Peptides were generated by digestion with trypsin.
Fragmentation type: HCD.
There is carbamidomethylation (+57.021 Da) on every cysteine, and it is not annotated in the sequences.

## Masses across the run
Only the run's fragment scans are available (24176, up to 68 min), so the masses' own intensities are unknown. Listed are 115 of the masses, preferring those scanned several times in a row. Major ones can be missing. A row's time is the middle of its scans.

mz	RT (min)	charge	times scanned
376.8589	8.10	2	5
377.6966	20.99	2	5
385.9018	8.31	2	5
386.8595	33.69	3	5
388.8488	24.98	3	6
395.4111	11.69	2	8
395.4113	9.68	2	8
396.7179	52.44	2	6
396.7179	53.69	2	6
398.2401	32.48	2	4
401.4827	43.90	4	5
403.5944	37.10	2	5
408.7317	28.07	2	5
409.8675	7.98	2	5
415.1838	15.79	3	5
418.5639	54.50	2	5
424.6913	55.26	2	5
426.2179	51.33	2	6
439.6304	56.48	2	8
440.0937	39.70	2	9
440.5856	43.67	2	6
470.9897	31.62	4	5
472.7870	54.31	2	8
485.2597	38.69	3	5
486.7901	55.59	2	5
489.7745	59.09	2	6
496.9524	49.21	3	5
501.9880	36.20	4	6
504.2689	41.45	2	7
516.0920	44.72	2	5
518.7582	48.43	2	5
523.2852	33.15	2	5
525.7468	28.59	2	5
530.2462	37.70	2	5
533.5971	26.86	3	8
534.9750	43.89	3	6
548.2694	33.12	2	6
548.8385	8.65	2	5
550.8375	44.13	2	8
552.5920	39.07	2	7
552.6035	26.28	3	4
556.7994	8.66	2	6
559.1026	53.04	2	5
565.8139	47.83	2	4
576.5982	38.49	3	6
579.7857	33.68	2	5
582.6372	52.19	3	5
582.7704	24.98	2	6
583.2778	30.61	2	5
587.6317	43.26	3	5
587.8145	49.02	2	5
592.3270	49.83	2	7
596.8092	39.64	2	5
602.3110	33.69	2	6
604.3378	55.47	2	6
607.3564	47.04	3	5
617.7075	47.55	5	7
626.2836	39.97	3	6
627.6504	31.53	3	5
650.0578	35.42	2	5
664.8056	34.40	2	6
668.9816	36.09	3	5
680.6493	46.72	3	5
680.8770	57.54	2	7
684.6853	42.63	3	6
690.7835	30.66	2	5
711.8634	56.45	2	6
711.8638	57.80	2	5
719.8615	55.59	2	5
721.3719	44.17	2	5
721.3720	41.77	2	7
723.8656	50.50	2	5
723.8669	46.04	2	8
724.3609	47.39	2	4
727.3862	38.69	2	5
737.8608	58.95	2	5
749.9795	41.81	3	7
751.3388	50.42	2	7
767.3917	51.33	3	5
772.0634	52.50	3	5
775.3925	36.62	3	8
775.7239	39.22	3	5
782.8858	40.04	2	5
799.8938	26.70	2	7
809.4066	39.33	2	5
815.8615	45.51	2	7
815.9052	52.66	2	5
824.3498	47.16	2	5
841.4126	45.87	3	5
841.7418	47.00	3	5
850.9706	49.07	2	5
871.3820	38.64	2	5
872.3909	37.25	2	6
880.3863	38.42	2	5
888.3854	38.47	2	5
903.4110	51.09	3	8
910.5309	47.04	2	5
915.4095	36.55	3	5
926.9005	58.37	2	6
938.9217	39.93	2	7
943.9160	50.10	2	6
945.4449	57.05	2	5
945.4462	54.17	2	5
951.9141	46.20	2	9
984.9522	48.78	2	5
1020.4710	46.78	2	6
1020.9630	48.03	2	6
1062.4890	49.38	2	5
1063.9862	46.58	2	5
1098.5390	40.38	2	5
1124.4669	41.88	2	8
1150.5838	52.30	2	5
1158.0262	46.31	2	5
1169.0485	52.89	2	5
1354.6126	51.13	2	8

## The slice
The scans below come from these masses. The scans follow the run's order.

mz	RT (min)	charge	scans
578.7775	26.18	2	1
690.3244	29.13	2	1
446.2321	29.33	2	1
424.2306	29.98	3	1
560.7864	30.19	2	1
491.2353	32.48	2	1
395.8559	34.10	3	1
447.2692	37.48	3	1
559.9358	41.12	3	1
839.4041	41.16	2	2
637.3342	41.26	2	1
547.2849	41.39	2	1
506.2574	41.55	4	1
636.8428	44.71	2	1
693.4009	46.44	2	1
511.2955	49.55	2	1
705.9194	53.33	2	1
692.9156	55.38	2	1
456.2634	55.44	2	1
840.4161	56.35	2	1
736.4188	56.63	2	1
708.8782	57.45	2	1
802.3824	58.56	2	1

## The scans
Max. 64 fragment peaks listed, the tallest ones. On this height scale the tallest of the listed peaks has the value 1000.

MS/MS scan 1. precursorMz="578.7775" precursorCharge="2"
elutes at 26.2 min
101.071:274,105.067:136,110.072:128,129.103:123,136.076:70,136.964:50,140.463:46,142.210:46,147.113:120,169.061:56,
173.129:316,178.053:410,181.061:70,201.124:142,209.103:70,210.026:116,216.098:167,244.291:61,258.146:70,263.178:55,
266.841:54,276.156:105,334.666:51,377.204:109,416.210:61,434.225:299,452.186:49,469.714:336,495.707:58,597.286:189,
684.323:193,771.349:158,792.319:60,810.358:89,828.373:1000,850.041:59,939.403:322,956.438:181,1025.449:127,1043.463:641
Explained peaks: 101.071 (imm(Q)); 129.103 (y1-H2O); 136.076 (imm(Y)); 147.113 (y1); 173.129 (a2); 201.124 (b2); 216.098 (internal-SQ); 258.146 (y2-H2O); 276.156 (y2); 377.204 (y3); 416.210 (y4-H2O); 434.225 (y4); 469.714 (y9-H2O^2); 597.286 (y5); 684.323 (y6); 771.349 (y7); 810.358 (y8-H2O); 828.373 (y8); 939.403 (y9-NH3); 956.438 (y9); 1025.449 (y10-H2O); 1043.463 (y10)
Top hit: ISQGSSYGTEK
Match probability: 0.99

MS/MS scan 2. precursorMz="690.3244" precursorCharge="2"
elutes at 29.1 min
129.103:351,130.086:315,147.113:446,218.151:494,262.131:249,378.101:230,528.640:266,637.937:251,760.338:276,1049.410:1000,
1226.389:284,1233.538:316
Explained peaks: 129.103 (y1-H2O); 130.086 (y1-NH3); 147.113 (y1); 218.151 (y2); 760.338 (b7); 1049.410 (b9); 1233.538 (b11)
Top hit: RGCDVATCEIAK
Match probability: 0.90

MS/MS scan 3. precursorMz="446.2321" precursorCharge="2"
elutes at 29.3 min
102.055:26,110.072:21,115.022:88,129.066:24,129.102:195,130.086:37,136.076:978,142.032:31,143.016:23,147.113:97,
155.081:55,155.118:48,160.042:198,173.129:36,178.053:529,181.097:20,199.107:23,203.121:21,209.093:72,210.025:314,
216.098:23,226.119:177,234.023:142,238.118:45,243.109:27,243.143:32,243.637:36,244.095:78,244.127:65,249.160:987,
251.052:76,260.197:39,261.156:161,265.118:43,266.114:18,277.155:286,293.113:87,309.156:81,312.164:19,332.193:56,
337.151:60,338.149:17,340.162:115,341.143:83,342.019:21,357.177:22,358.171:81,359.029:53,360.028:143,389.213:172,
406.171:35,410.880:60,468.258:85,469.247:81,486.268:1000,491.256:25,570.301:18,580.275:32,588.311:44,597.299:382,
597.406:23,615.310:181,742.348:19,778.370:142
Explained peaks: 102.055 (imm(E)); 129.066 (internal-GA); 129.102 (y1-H2O); 130.086 (y1-NH3); 136.076 (imm(Y)); 147.113 (y1); 155.081 (internal-PG); 226.119 (internal-PGA); 243.109 (internal-GAN); 243.637 (y5^2); 244.127 (y2-NH3); 249.160 (a2); 261.156 (y2); 265.118 (internal-YE-CO); 277.155 (b2); 293.113 (internal-YE); 332.193 (y3); 340.162 (internal-PGAN); 389.213 (y4); 486.268 (y5); 597.299 (y6-H2O); 615.310 (y6); 778.370 (y7)
Top hit: LYEPGANK
Match probability: 0.99

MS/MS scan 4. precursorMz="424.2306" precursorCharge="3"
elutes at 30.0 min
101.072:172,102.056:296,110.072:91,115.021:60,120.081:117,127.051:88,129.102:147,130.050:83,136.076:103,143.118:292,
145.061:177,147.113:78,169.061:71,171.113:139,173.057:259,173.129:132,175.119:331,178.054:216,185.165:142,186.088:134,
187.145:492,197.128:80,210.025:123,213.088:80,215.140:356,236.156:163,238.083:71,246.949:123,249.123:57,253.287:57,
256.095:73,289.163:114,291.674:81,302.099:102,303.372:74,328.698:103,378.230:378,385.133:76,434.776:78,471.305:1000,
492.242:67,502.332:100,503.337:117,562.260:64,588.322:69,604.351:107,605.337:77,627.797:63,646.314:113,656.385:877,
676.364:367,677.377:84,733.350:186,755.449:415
Explained peaks: 101.072 (imm(Q)); 102.056 (imm(E)); 145.061 (a2); 173.057 (b2); 175.119 (y1); 186.088 (internal-GQ); 187.145 (internal-TL-CO); 197.128 (internal-TL-H2O); 215.140 (internal-TL); 236.156 (y4^2); 291.674 (y5-NH3^2); 302.099 (b3); 328.698 (y6^2); 378.230 (y7^2); 385.133 (b4-H2O); 434.776 (y8^2); 471.305 (y4); 656.385 (y6); 755.449 (y7)
Top hit: DGETLVGQPAKR
Match probability: 0.99

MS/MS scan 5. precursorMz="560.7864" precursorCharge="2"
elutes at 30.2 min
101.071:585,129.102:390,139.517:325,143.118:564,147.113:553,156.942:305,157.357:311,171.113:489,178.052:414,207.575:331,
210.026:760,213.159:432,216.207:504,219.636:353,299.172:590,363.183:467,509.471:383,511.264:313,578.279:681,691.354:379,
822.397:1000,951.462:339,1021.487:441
Explained peaks: 101.071 (imm(Q)); 129.102 (y1-H2O); 143.118 (a2); 147.113 (y1); 171.113 (b2); 299.172 (b3); 363.183 (y3); 578.279 (y5); 691.354 (y6); 822.397 (y7); 1021.487 (y9)
Top hit: VAQMISQSEK
Match probability: 0.99

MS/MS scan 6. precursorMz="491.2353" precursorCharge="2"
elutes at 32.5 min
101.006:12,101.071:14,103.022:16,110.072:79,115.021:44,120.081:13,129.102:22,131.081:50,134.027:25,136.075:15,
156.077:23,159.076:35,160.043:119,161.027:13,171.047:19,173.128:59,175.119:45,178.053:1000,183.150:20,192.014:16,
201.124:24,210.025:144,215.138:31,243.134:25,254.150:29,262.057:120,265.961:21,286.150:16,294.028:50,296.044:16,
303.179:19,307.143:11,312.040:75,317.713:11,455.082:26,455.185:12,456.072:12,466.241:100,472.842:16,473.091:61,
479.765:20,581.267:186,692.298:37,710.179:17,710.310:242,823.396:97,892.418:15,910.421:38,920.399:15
Explained peaks: 101.071 (imm(Q)); 131.081 (a2); 136.075 (imm(Y)); 159.076 (b2); 175.119 (y1); 254.150 (b3-H2O); 286.150 (y2-NH3); 303.179 (y2); 466.241 (y3); 581.267 (y4); 692.298 (y5-H2O); 710.310 (y5); 823.396 (y6); 892.418 (y7-H2O); 910.421 (y7)
Top hit: ASLEDYQR
Match probability: 0.99

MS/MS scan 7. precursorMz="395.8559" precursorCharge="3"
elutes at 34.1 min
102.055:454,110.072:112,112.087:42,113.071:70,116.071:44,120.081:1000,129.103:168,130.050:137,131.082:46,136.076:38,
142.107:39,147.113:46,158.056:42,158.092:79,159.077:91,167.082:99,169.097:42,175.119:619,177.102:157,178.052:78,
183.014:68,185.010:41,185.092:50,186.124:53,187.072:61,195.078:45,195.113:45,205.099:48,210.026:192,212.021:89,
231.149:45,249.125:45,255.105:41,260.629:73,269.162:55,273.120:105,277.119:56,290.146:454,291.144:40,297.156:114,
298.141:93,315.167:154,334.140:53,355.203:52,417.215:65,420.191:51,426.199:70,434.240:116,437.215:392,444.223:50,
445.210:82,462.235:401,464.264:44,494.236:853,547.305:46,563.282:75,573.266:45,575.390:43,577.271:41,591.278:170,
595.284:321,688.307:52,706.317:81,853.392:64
Explained peaks: 102.055 (imm(E)); 112.087 (imm(R-NH3)); 120.081 (imm(F)); 131.082 (internal-TG-CO); 158.092 (y1-NH3); 159.077 (internal-TG); 169.097 (b2-NH3); 175.119 (y1); 177.102 (internal-GF-CO); 186.124 (b2); 187.072 (internal-GE); 205.099 (internal-GF); 249.125 (internal-EF-CO); 273.120 (y2-NH3); 277.119 (internal-EF); 290.146 (y2); 297.156 (b3-H2O); 315.167 (b3); 334.140 (internal-GEF); 420.191 (y3-NH3); 434.240 (a4); 437.215 (y3); 444.223 (b4-H2O); 445.210 (b4-NH3); 462.235 (b4); 494.236 (y4); 563.282 (a5); 573.266 (b5-H2O); 577.271 (y5-H2O); 591.278 (b5); 595.284 (y5); 706.317 (y6-H2O); 853.392 (y7-H2O)
Top hit: KGEFETGFDR
Match probability: 0.99

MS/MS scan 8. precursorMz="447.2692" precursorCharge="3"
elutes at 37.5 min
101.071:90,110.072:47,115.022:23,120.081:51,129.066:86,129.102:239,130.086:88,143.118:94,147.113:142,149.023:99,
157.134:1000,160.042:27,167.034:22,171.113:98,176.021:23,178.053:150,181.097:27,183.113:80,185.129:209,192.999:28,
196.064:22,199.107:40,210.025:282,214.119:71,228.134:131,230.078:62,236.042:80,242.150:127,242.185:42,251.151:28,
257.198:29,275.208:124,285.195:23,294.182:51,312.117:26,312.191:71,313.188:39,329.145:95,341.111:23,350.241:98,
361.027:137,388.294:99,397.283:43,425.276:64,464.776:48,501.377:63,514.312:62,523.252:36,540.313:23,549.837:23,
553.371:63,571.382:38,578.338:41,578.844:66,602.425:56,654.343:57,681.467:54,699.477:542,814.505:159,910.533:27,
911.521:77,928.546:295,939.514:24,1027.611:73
Explained peaks: 101.071 (internal-GA-CO); 129.066 (internal-GA); 129.102 (y1-H2O); 130.086 (y1-NH3); 143.118 (internal-LG-CO); 147.113 (y1); 157.134 (a2); 171.113 (internal-LG); 181.097 (internal-PT-H2O); 185.129 (b2); 199.107 (internal-PT); 214.119 (internal-VN); 228.134 (internal-GAV); 230.078 (internal-ND); 242.150 (b3); 242.185 (internal-LK); 257.198 (y2-H2O); 275.208 (y2); 294.182 (internal-PTL-H2O); 312.191 (internal-PTL); 313.188 (b4); 329.145 (internal-VND); 350.241 (y6^2); 388.294 (y3); 425.276 (internal-PTLL); 464.776 (y8^2); 501.377 (y4); 514.312 (y9^2); 553.371 (internal-PTLLK); 578.338 (y11^2); 602.425 (y5); 681.467 (y6-H2O); 699.477 (y6); 814.505 (y7); 910.533 (y8-H2O); 911.521 (y8-NH3); 928.546 (y8); 1027.611 (y9)
Top hit: ALGAVNDPTLLKK
Match probability: 0.99

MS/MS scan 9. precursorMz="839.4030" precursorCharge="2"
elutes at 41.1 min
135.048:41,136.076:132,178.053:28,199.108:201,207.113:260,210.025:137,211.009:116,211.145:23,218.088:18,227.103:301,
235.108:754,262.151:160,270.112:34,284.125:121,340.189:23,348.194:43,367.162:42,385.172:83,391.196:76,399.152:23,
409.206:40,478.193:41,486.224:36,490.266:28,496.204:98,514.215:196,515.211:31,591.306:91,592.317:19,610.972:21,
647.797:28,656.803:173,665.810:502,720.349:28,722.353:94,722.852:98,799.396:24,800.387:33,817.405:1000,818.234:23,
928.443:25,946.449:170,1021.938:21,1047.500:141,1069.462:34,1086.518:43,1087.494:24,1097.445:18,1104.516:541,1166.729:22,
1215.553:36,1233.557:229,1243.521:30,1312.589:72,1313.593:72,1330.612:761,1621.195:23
Explained peaks: 136.076 (imm(Y)); 199.108 (internal-PE-CO); 207.113 (a2); 211.145 (internal-LP); 227.103 (internal-PE); 235.108 (b2); 262.151 (y2); 284.125 (internal-PEG); 340.189 (internal-LPE); 348.194 (b3); 385.172 (internal-PEGT); 391.196 (y3); 409.206 (y7^2); 490.266 (y4); 514.215 (internal-PEGTE); 591.306 (y5); 656.803 (y12-H2O^2); 665.810 (y12^2); 720.349 (y6); 722.353 (y13^2); 722.852 (y13^2 iso1); 799.396 (y7-H2O); 800.387 (y7-NH3); 817.405 (y7); 928.443 (y8-H2O); 946.449 (y8); 1047.500 (y9); 1087.494 (b10); 1104.516 (y10); 1215.553 (y11-H2O); 1233.557 (y11); 1313.593 (y12-NH3); 1330.612 (y12)
Top hit: YALPEGTEPETVESR
Match probability: 0.99

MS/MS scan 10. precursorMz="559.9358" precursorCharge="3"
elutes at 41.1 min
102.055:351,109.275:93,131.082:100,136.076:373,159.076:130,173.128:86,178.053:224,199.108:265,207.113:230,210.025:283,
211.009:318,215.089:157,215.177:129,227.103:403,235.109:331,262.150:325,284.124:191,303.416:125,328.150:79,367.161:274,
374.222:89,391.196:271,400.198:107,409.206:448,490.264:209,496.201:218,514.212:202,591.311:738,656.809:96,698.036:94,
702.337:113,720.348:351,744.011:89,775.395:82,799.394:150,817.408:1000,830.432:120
Same neutral mass as scan 9, at another charge and at about the same time. The peaks in common include scan 9's b2, y2, y3, y4, y5, y6, y7 and y7^2.
Explained peaks: 102.055 (imm(E)); 131.082 (internal-GT-CO); 136.076 (imm(Y)); 159.076 (internal-GT); 199.108 (internal-PE-CO); 207.113 (a2); 227.103 (internal-PE); 235.109 (b2); 262.150 (y2); 284.124 (internal-PEG); 328.150 (internal-TEP); 391.196 (y3); 400.198 (y7-H2O^2); 409.206 (y7^2); 490.264 (y4); 514.212 (internal-PEGTE); 591.311 (y5); 656.809 (y12-H2O^2); 702.337 (y6-H2O); 720.348 (y6); 799.394 (y7-H2O); 817.408 (y7)
Top hit: YALPEGTEPETVESR
Match probability: 0.99

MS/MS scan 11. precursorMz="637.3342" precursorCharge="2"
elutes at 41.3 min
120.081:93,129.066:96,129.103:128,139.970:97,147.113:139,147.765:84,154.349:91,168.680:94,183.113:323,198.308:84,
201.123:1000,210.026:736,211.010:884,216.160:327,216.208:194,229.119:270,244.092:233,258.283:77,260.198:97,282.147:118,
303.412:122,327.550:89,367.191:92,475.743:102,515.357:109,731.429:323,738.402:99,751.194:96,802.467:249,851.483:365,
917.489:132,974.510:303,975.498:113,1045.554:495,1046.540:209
Explained peaks: 129.066 (internal-AG); 129.103 (y1-H2O); 147.113 (y1); 201.123 (a2); 229.119 (b2); 244.092 (internal-AGD); 260.198 (y2); 282.147 (b3-H2O); 515.357 (y5); 731.429 (y7); 802.467 (y8); 917.489 (y9); 974.510 (y10); 1045.554 (y11)
Top hit: EVAGDASEAALLK
Match probability: 0.99

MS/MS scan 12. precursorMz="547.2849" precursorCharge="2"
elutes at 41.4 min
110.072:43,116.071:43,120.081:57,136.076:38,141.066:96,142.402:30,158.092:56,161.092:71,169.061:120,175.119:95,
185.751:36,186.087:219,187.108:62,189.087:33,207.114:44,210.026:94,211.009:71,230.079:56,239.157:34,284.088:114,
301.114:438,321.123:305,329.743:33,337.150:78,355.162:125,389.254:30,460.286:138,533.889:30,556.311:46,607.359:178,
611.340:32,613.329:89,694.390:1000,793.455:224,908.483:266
Explained peaks: 120.081 (imm(F)); 158.092 (a2); 169.061 (b2-NH3); 175.119 (y1); 186.087 (b2); 187.108 (internal-VS); 230.079 (internal-ND); 284.088 (b3-NH3); 301.114 (b3); 389.254 (y3); 460.286 (y4); 607.359 (y5); 694.390 (y6); 793.455 (y7); 908.483 (y8)
Top hit: ANDVSFATIR
Match probability: 0.99

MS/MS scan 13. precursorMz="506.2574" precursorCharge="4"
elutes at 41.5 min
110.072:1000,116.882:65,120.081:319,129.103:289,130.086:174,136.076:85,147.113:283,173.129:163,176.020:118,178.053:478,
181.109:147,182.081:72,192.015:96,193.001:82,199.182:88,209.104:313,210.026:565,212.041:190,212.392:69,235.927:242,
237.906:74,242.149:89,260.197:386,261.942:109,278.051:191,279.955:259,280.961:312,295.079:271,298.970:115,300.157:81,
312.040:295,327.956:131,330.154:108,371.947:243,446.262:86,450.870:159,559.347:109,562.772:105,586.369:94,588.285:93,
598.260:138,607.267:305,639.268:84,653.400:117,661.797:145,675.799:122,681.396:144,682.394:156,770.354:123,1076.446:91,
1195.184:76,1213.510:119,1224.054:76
Explained peaks: 110.072 (imm(H)); 129.103 (y1-H2O); 130.086 (y1-NH3); 147.113 (y1); 181.109 (a2); 209.104 (b2); 260.197 (y2); 300.157 (internal-LAD); 446.262 (y4); 450.870 (b12^3); 559.347 (y5); 588.285 (b16^3); 598.260 (b11-H2O^2); 607.267 (b11^2); 639.268 (b6); 675.799 (b12^2)
Top hit: HATVDDDRATMHLLADLK
Match probability: 0.90

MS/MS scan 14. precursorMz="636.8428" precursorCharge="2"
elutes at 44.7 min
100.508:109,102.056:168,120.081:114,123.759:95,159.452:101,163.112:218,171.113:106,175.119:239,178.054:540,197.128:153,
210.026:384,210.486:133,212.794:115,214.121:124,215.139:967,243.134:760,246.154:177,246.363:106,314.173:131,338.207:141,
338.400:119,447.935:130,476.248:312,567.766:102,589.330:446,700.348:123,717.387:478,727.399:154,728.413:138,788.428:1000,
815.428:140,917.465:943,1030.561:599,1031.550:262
Explained peaks: 102.056 (a1); 175.119 (y1); 215.139 (a2); 243.134 (b2); 246.154 (y2); 314.173 (internal-LEA); 338.207 (b3-H2O); 476.248 (y4); 589.330 (y5); 717.387 (y6); 788.428 (y7); 917.465 (y8); 1030.561 (y9)
Top hit: ELLEAQLTEAR
Match probability: 0.99

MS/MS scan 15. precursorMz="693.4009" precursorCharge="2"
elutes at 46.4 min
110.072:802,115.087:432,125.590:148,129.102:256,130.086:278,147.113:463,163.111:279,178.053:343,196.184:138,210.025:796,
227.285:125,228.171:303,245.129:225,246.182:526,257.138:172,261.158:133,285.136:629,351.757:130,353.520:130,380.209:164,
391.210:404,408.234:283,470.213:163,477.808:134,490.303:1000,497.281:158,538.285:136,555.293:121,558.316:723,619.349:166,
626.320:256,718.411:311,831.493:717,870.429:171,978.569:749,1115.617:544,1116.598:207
Explained peaks: 110.072 (imm(H)); 129.102 (y1-H2O); 130.086 (y1-NH3); 147.113 (y1); 228.171 (y2-H2O); 245.129 (internal-PF); 246.182 (y2); 257.138 (internal-HF-CO); 261.158 (internal-FI); 285.136 (internal-HF); 391.210 (b3-NH3); 408.234 (b3); 490.303 (y4); 497.281 (b8^2); 538.285 (b4-NH3); 555.293 (b4); 558.316 (y9^2); 619.349 (y5); 718.411 (y6); 831.493 (y7); 978.569 (y8); 1115.617 (y9)
Top hit: LR[Deamidated]HFIVEPFVK
Match probability: 0.90

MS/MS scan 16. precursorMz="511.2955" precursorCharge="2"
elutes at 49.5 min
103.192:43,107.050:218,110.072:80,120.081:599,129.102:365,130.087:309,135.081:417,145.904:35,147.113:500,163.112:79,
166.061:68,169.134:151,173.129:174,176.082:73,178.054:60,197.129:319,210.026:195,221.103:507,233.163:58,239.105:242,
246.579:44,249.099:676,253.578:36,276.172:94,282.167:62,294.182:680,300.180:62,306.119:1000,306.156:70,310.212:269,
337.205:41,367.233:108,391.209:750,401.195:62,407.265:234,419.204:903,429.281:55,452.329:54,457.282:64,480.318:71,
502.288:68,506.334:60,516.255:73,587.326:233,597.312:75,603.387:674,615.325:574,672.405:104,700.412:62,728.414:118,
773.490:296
Explained peaks: 110.072 (imm(H)); 120.081 (imm(F)); 129.102 (y1-H2O); 130.087 (y1-NH3); 147.113 (y1); 169.134 (internal-PV-CO); 197.129 (internal-PV); 221.103 (a2); 249.099 (b2); 276.172 (y2-H2O); 294.182 (y2); 306.119 (b3); 310.212 (internal-LPV); 367.233 (internal-GLPV); 391.209 (a4); 401.195 (b4-H2O); 407.265 (y3); 419.204 (b4); 457.282 (internal-PVIF); 502.288 (precursor-H2O^2); 506.334 (y4); 516.255 (b5); 587.326 (a6); 597.312 (b6-H2O); 603.387 (y5); 615.325 (b6); 700.412 (a7); 728.414 (b7); 773.490 (y7)
Top hit: [Gln->pyro-Glu]-QHGLPVIFK
Match probability: 0.99

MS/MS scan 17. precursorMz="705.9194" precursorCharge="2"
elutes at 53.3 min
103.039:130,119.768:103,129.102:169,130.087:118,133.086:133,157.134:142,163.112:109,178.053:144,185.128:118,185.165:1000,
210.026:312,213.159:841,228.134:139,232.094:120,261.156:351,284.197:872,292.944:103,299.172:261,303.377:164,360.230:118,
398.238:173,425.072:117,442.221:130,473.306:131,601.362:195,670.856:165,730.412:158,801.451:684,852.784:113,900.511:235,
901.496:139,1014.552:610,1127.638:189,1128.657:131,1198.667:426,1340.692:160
Explained peaks: 129.102 (y1-H2O); 130.087 (y1-NH3); 157.134 (internal-IA-CO); 185.128 (internal-IA); 185.165 (a2); 213.159 (b2); 228.134 (internal-LN); 261.156 (y2); 284.197 (b3); 299.172 (internal-ALN); 360.230 (y3); 398.238 (internal-ALNV); 473.306 (y4); 601.362 (y5); 730.412 (y6); 801.451 (y7); 900.511 (y8); 1014.552 (y9); 1127.638 (y10); 1198.667 (y11)
Top hit: VIALNVAEQLVNK
Match probability: 0.75
Could also be: VIAINVAEQLVNK (0.25)
Mass alone cannot separate the I and L versions.

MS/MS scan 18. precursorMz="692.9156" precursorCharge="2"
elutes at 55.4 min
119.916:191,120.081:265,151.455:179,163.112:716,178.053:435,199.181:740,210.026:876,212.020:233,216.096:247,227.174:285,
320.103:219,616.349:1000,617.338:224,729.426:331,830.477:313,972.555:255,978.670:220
Explained peaks: 199.181 (a2); 227.174 (b2); 616.349 (y5); 729.426 (y6); 830.477 (y7)
Top hit: LITNLTLPQMIK
Match probability: 0.90

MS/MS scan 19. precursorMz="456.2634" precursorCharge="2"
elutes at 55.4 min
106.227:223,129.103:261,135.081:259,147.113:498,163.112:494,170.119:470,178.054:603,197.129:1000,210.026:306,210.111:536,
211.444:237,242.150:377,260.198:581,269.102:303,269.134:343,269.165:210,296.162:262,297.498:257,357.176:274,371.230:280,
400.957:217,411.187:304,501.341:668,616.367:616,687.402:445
Explained peaks: 129.103 (y1-H2O); 147.113 (y1); 197.129 (a2); 242.150 (internal-LQ); 260.198 (y2); 296.162 (b3); 357.176 (internal-DLQ); 371.230 (y3-NH3); 411.187 (b4); 501.341 (y4); 616.367 (y5); 687.402 (y6)
Top hit: [Gln->pyro-Glu]-QLADLQIK
Match probability: 0.99

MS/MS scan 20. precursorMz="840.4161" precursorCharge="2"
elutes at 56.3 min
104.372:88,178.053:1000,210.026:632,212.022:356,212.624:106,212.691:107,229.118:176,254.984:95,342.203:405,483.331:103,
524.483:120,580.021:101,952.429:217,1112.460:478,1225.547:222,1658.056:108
Explained peaks: 229.118 (b2); 342.203 (b3); 952.429 (y8); 1112.460 (y9); 1225.547 (y10)
Top hit: IDLLICCGDFQAVR
Match probability: 0.90

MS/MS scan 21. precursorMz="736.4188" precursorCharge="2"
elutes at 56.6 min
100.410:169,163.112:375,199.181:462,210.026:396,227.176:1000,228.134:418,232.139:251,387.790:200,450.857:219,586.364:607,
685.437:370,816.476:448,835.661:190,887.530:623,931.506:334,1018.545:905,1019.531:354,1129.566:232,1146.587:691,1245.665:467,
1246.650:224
Explained peaks: 199.181 (a2); 227.176 (b2); 228.134 (internal-VQ); 232.139 (y2); 586.364 (y6); 685.437 (y7); 816.476 (y8); 931.506 (y9); 1018.545 (y10); 1129.566 (y11-NH3); 1146.587 (y11); 1245.665 (y12)
Top hit: LLVQSDMVGAIIGR
Match probability: 0.99

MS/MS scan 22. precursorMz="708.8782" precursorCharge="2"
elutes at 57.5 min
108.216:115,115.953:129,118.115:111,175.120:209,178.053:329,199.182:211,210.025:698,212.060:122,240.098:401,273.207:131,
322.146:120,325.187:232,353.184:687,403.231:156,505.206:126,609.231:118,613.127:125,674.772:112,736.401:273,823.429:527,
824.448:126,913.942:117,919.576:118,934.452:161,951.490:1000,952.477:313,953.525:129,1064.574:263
Explained peaks: none
Top hit: unassigned

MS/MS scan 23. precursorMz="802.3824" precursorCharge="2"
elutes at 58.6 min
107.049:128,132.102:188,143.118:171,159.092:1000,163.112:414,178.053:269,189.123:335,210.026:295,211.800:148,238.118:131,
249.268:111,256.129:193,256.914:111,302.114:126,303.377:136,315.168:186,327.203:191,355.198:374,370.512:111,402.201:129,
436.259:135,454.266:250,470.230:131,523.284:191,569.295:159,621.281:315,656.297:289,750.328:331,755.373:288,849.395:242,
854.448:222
Explained peaks: 132.102 (y1); 159.092 (imm(W)); 189.123 (y2); 238.118 (internal-PSA-H2O); 256.129 (internal-PSA); 302.114 (internal-DW); 315.168 (y4-H2O); 355.198 (internal-PSAV); 402.201 (y5-H2O); 454.266 (internal-PSAVV); 621.281 (y8); 656.297 (b6); 750.328 (y9); 755.373 (b7); 849.395 (y10); 854.448 (b8)
Top hit: VDWPSAVVEGGSSGSGL
Match probability: 0.90

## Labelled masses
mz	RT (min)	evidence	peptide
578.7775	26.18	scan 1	ISQGSSYGTEK
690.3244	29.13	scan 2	RGCDVATCEIAK
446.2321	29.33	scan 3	LYEPGANK
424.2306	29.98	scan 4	DGETLVGQPAKR
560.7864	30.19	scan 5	VAQMISQSEK
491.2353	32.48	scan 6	ASLEDYQR
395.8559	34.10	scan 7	KGEFETGFDR
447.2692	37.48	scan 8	ALGAVNDPTLLKK
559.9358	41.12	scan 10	YALPEGTEPETVESR
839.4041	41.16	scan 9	YALPEGTEPETVESR
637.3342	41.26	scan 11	EVAGDASEAALLK
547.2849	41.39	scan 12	ANDVSFATIR
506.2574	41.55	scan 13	HATVDDDRATMHLLADLK
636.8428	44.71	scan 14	ELLEAQLTEAR
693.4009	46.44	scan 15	LR[Deamidated]HFIVEPFVK
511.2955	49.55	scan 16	[Gln->pyro-Glu]-QHGLPVIFK
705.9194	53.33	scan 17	VIALNVAEQLVNK (I or L uncertain)
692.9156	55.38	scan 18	LITNLTLPQMIK
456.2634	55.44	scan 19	[Gln->pyro-Glu]-QLADLQIK
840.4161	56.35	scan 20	IDLLICCGDFQAVR
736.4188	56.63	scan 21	LLVQSDMVGAIIGR
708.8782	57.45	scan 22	unlabelled
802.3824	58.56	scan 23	VDWPSAVVEGGSSGSGL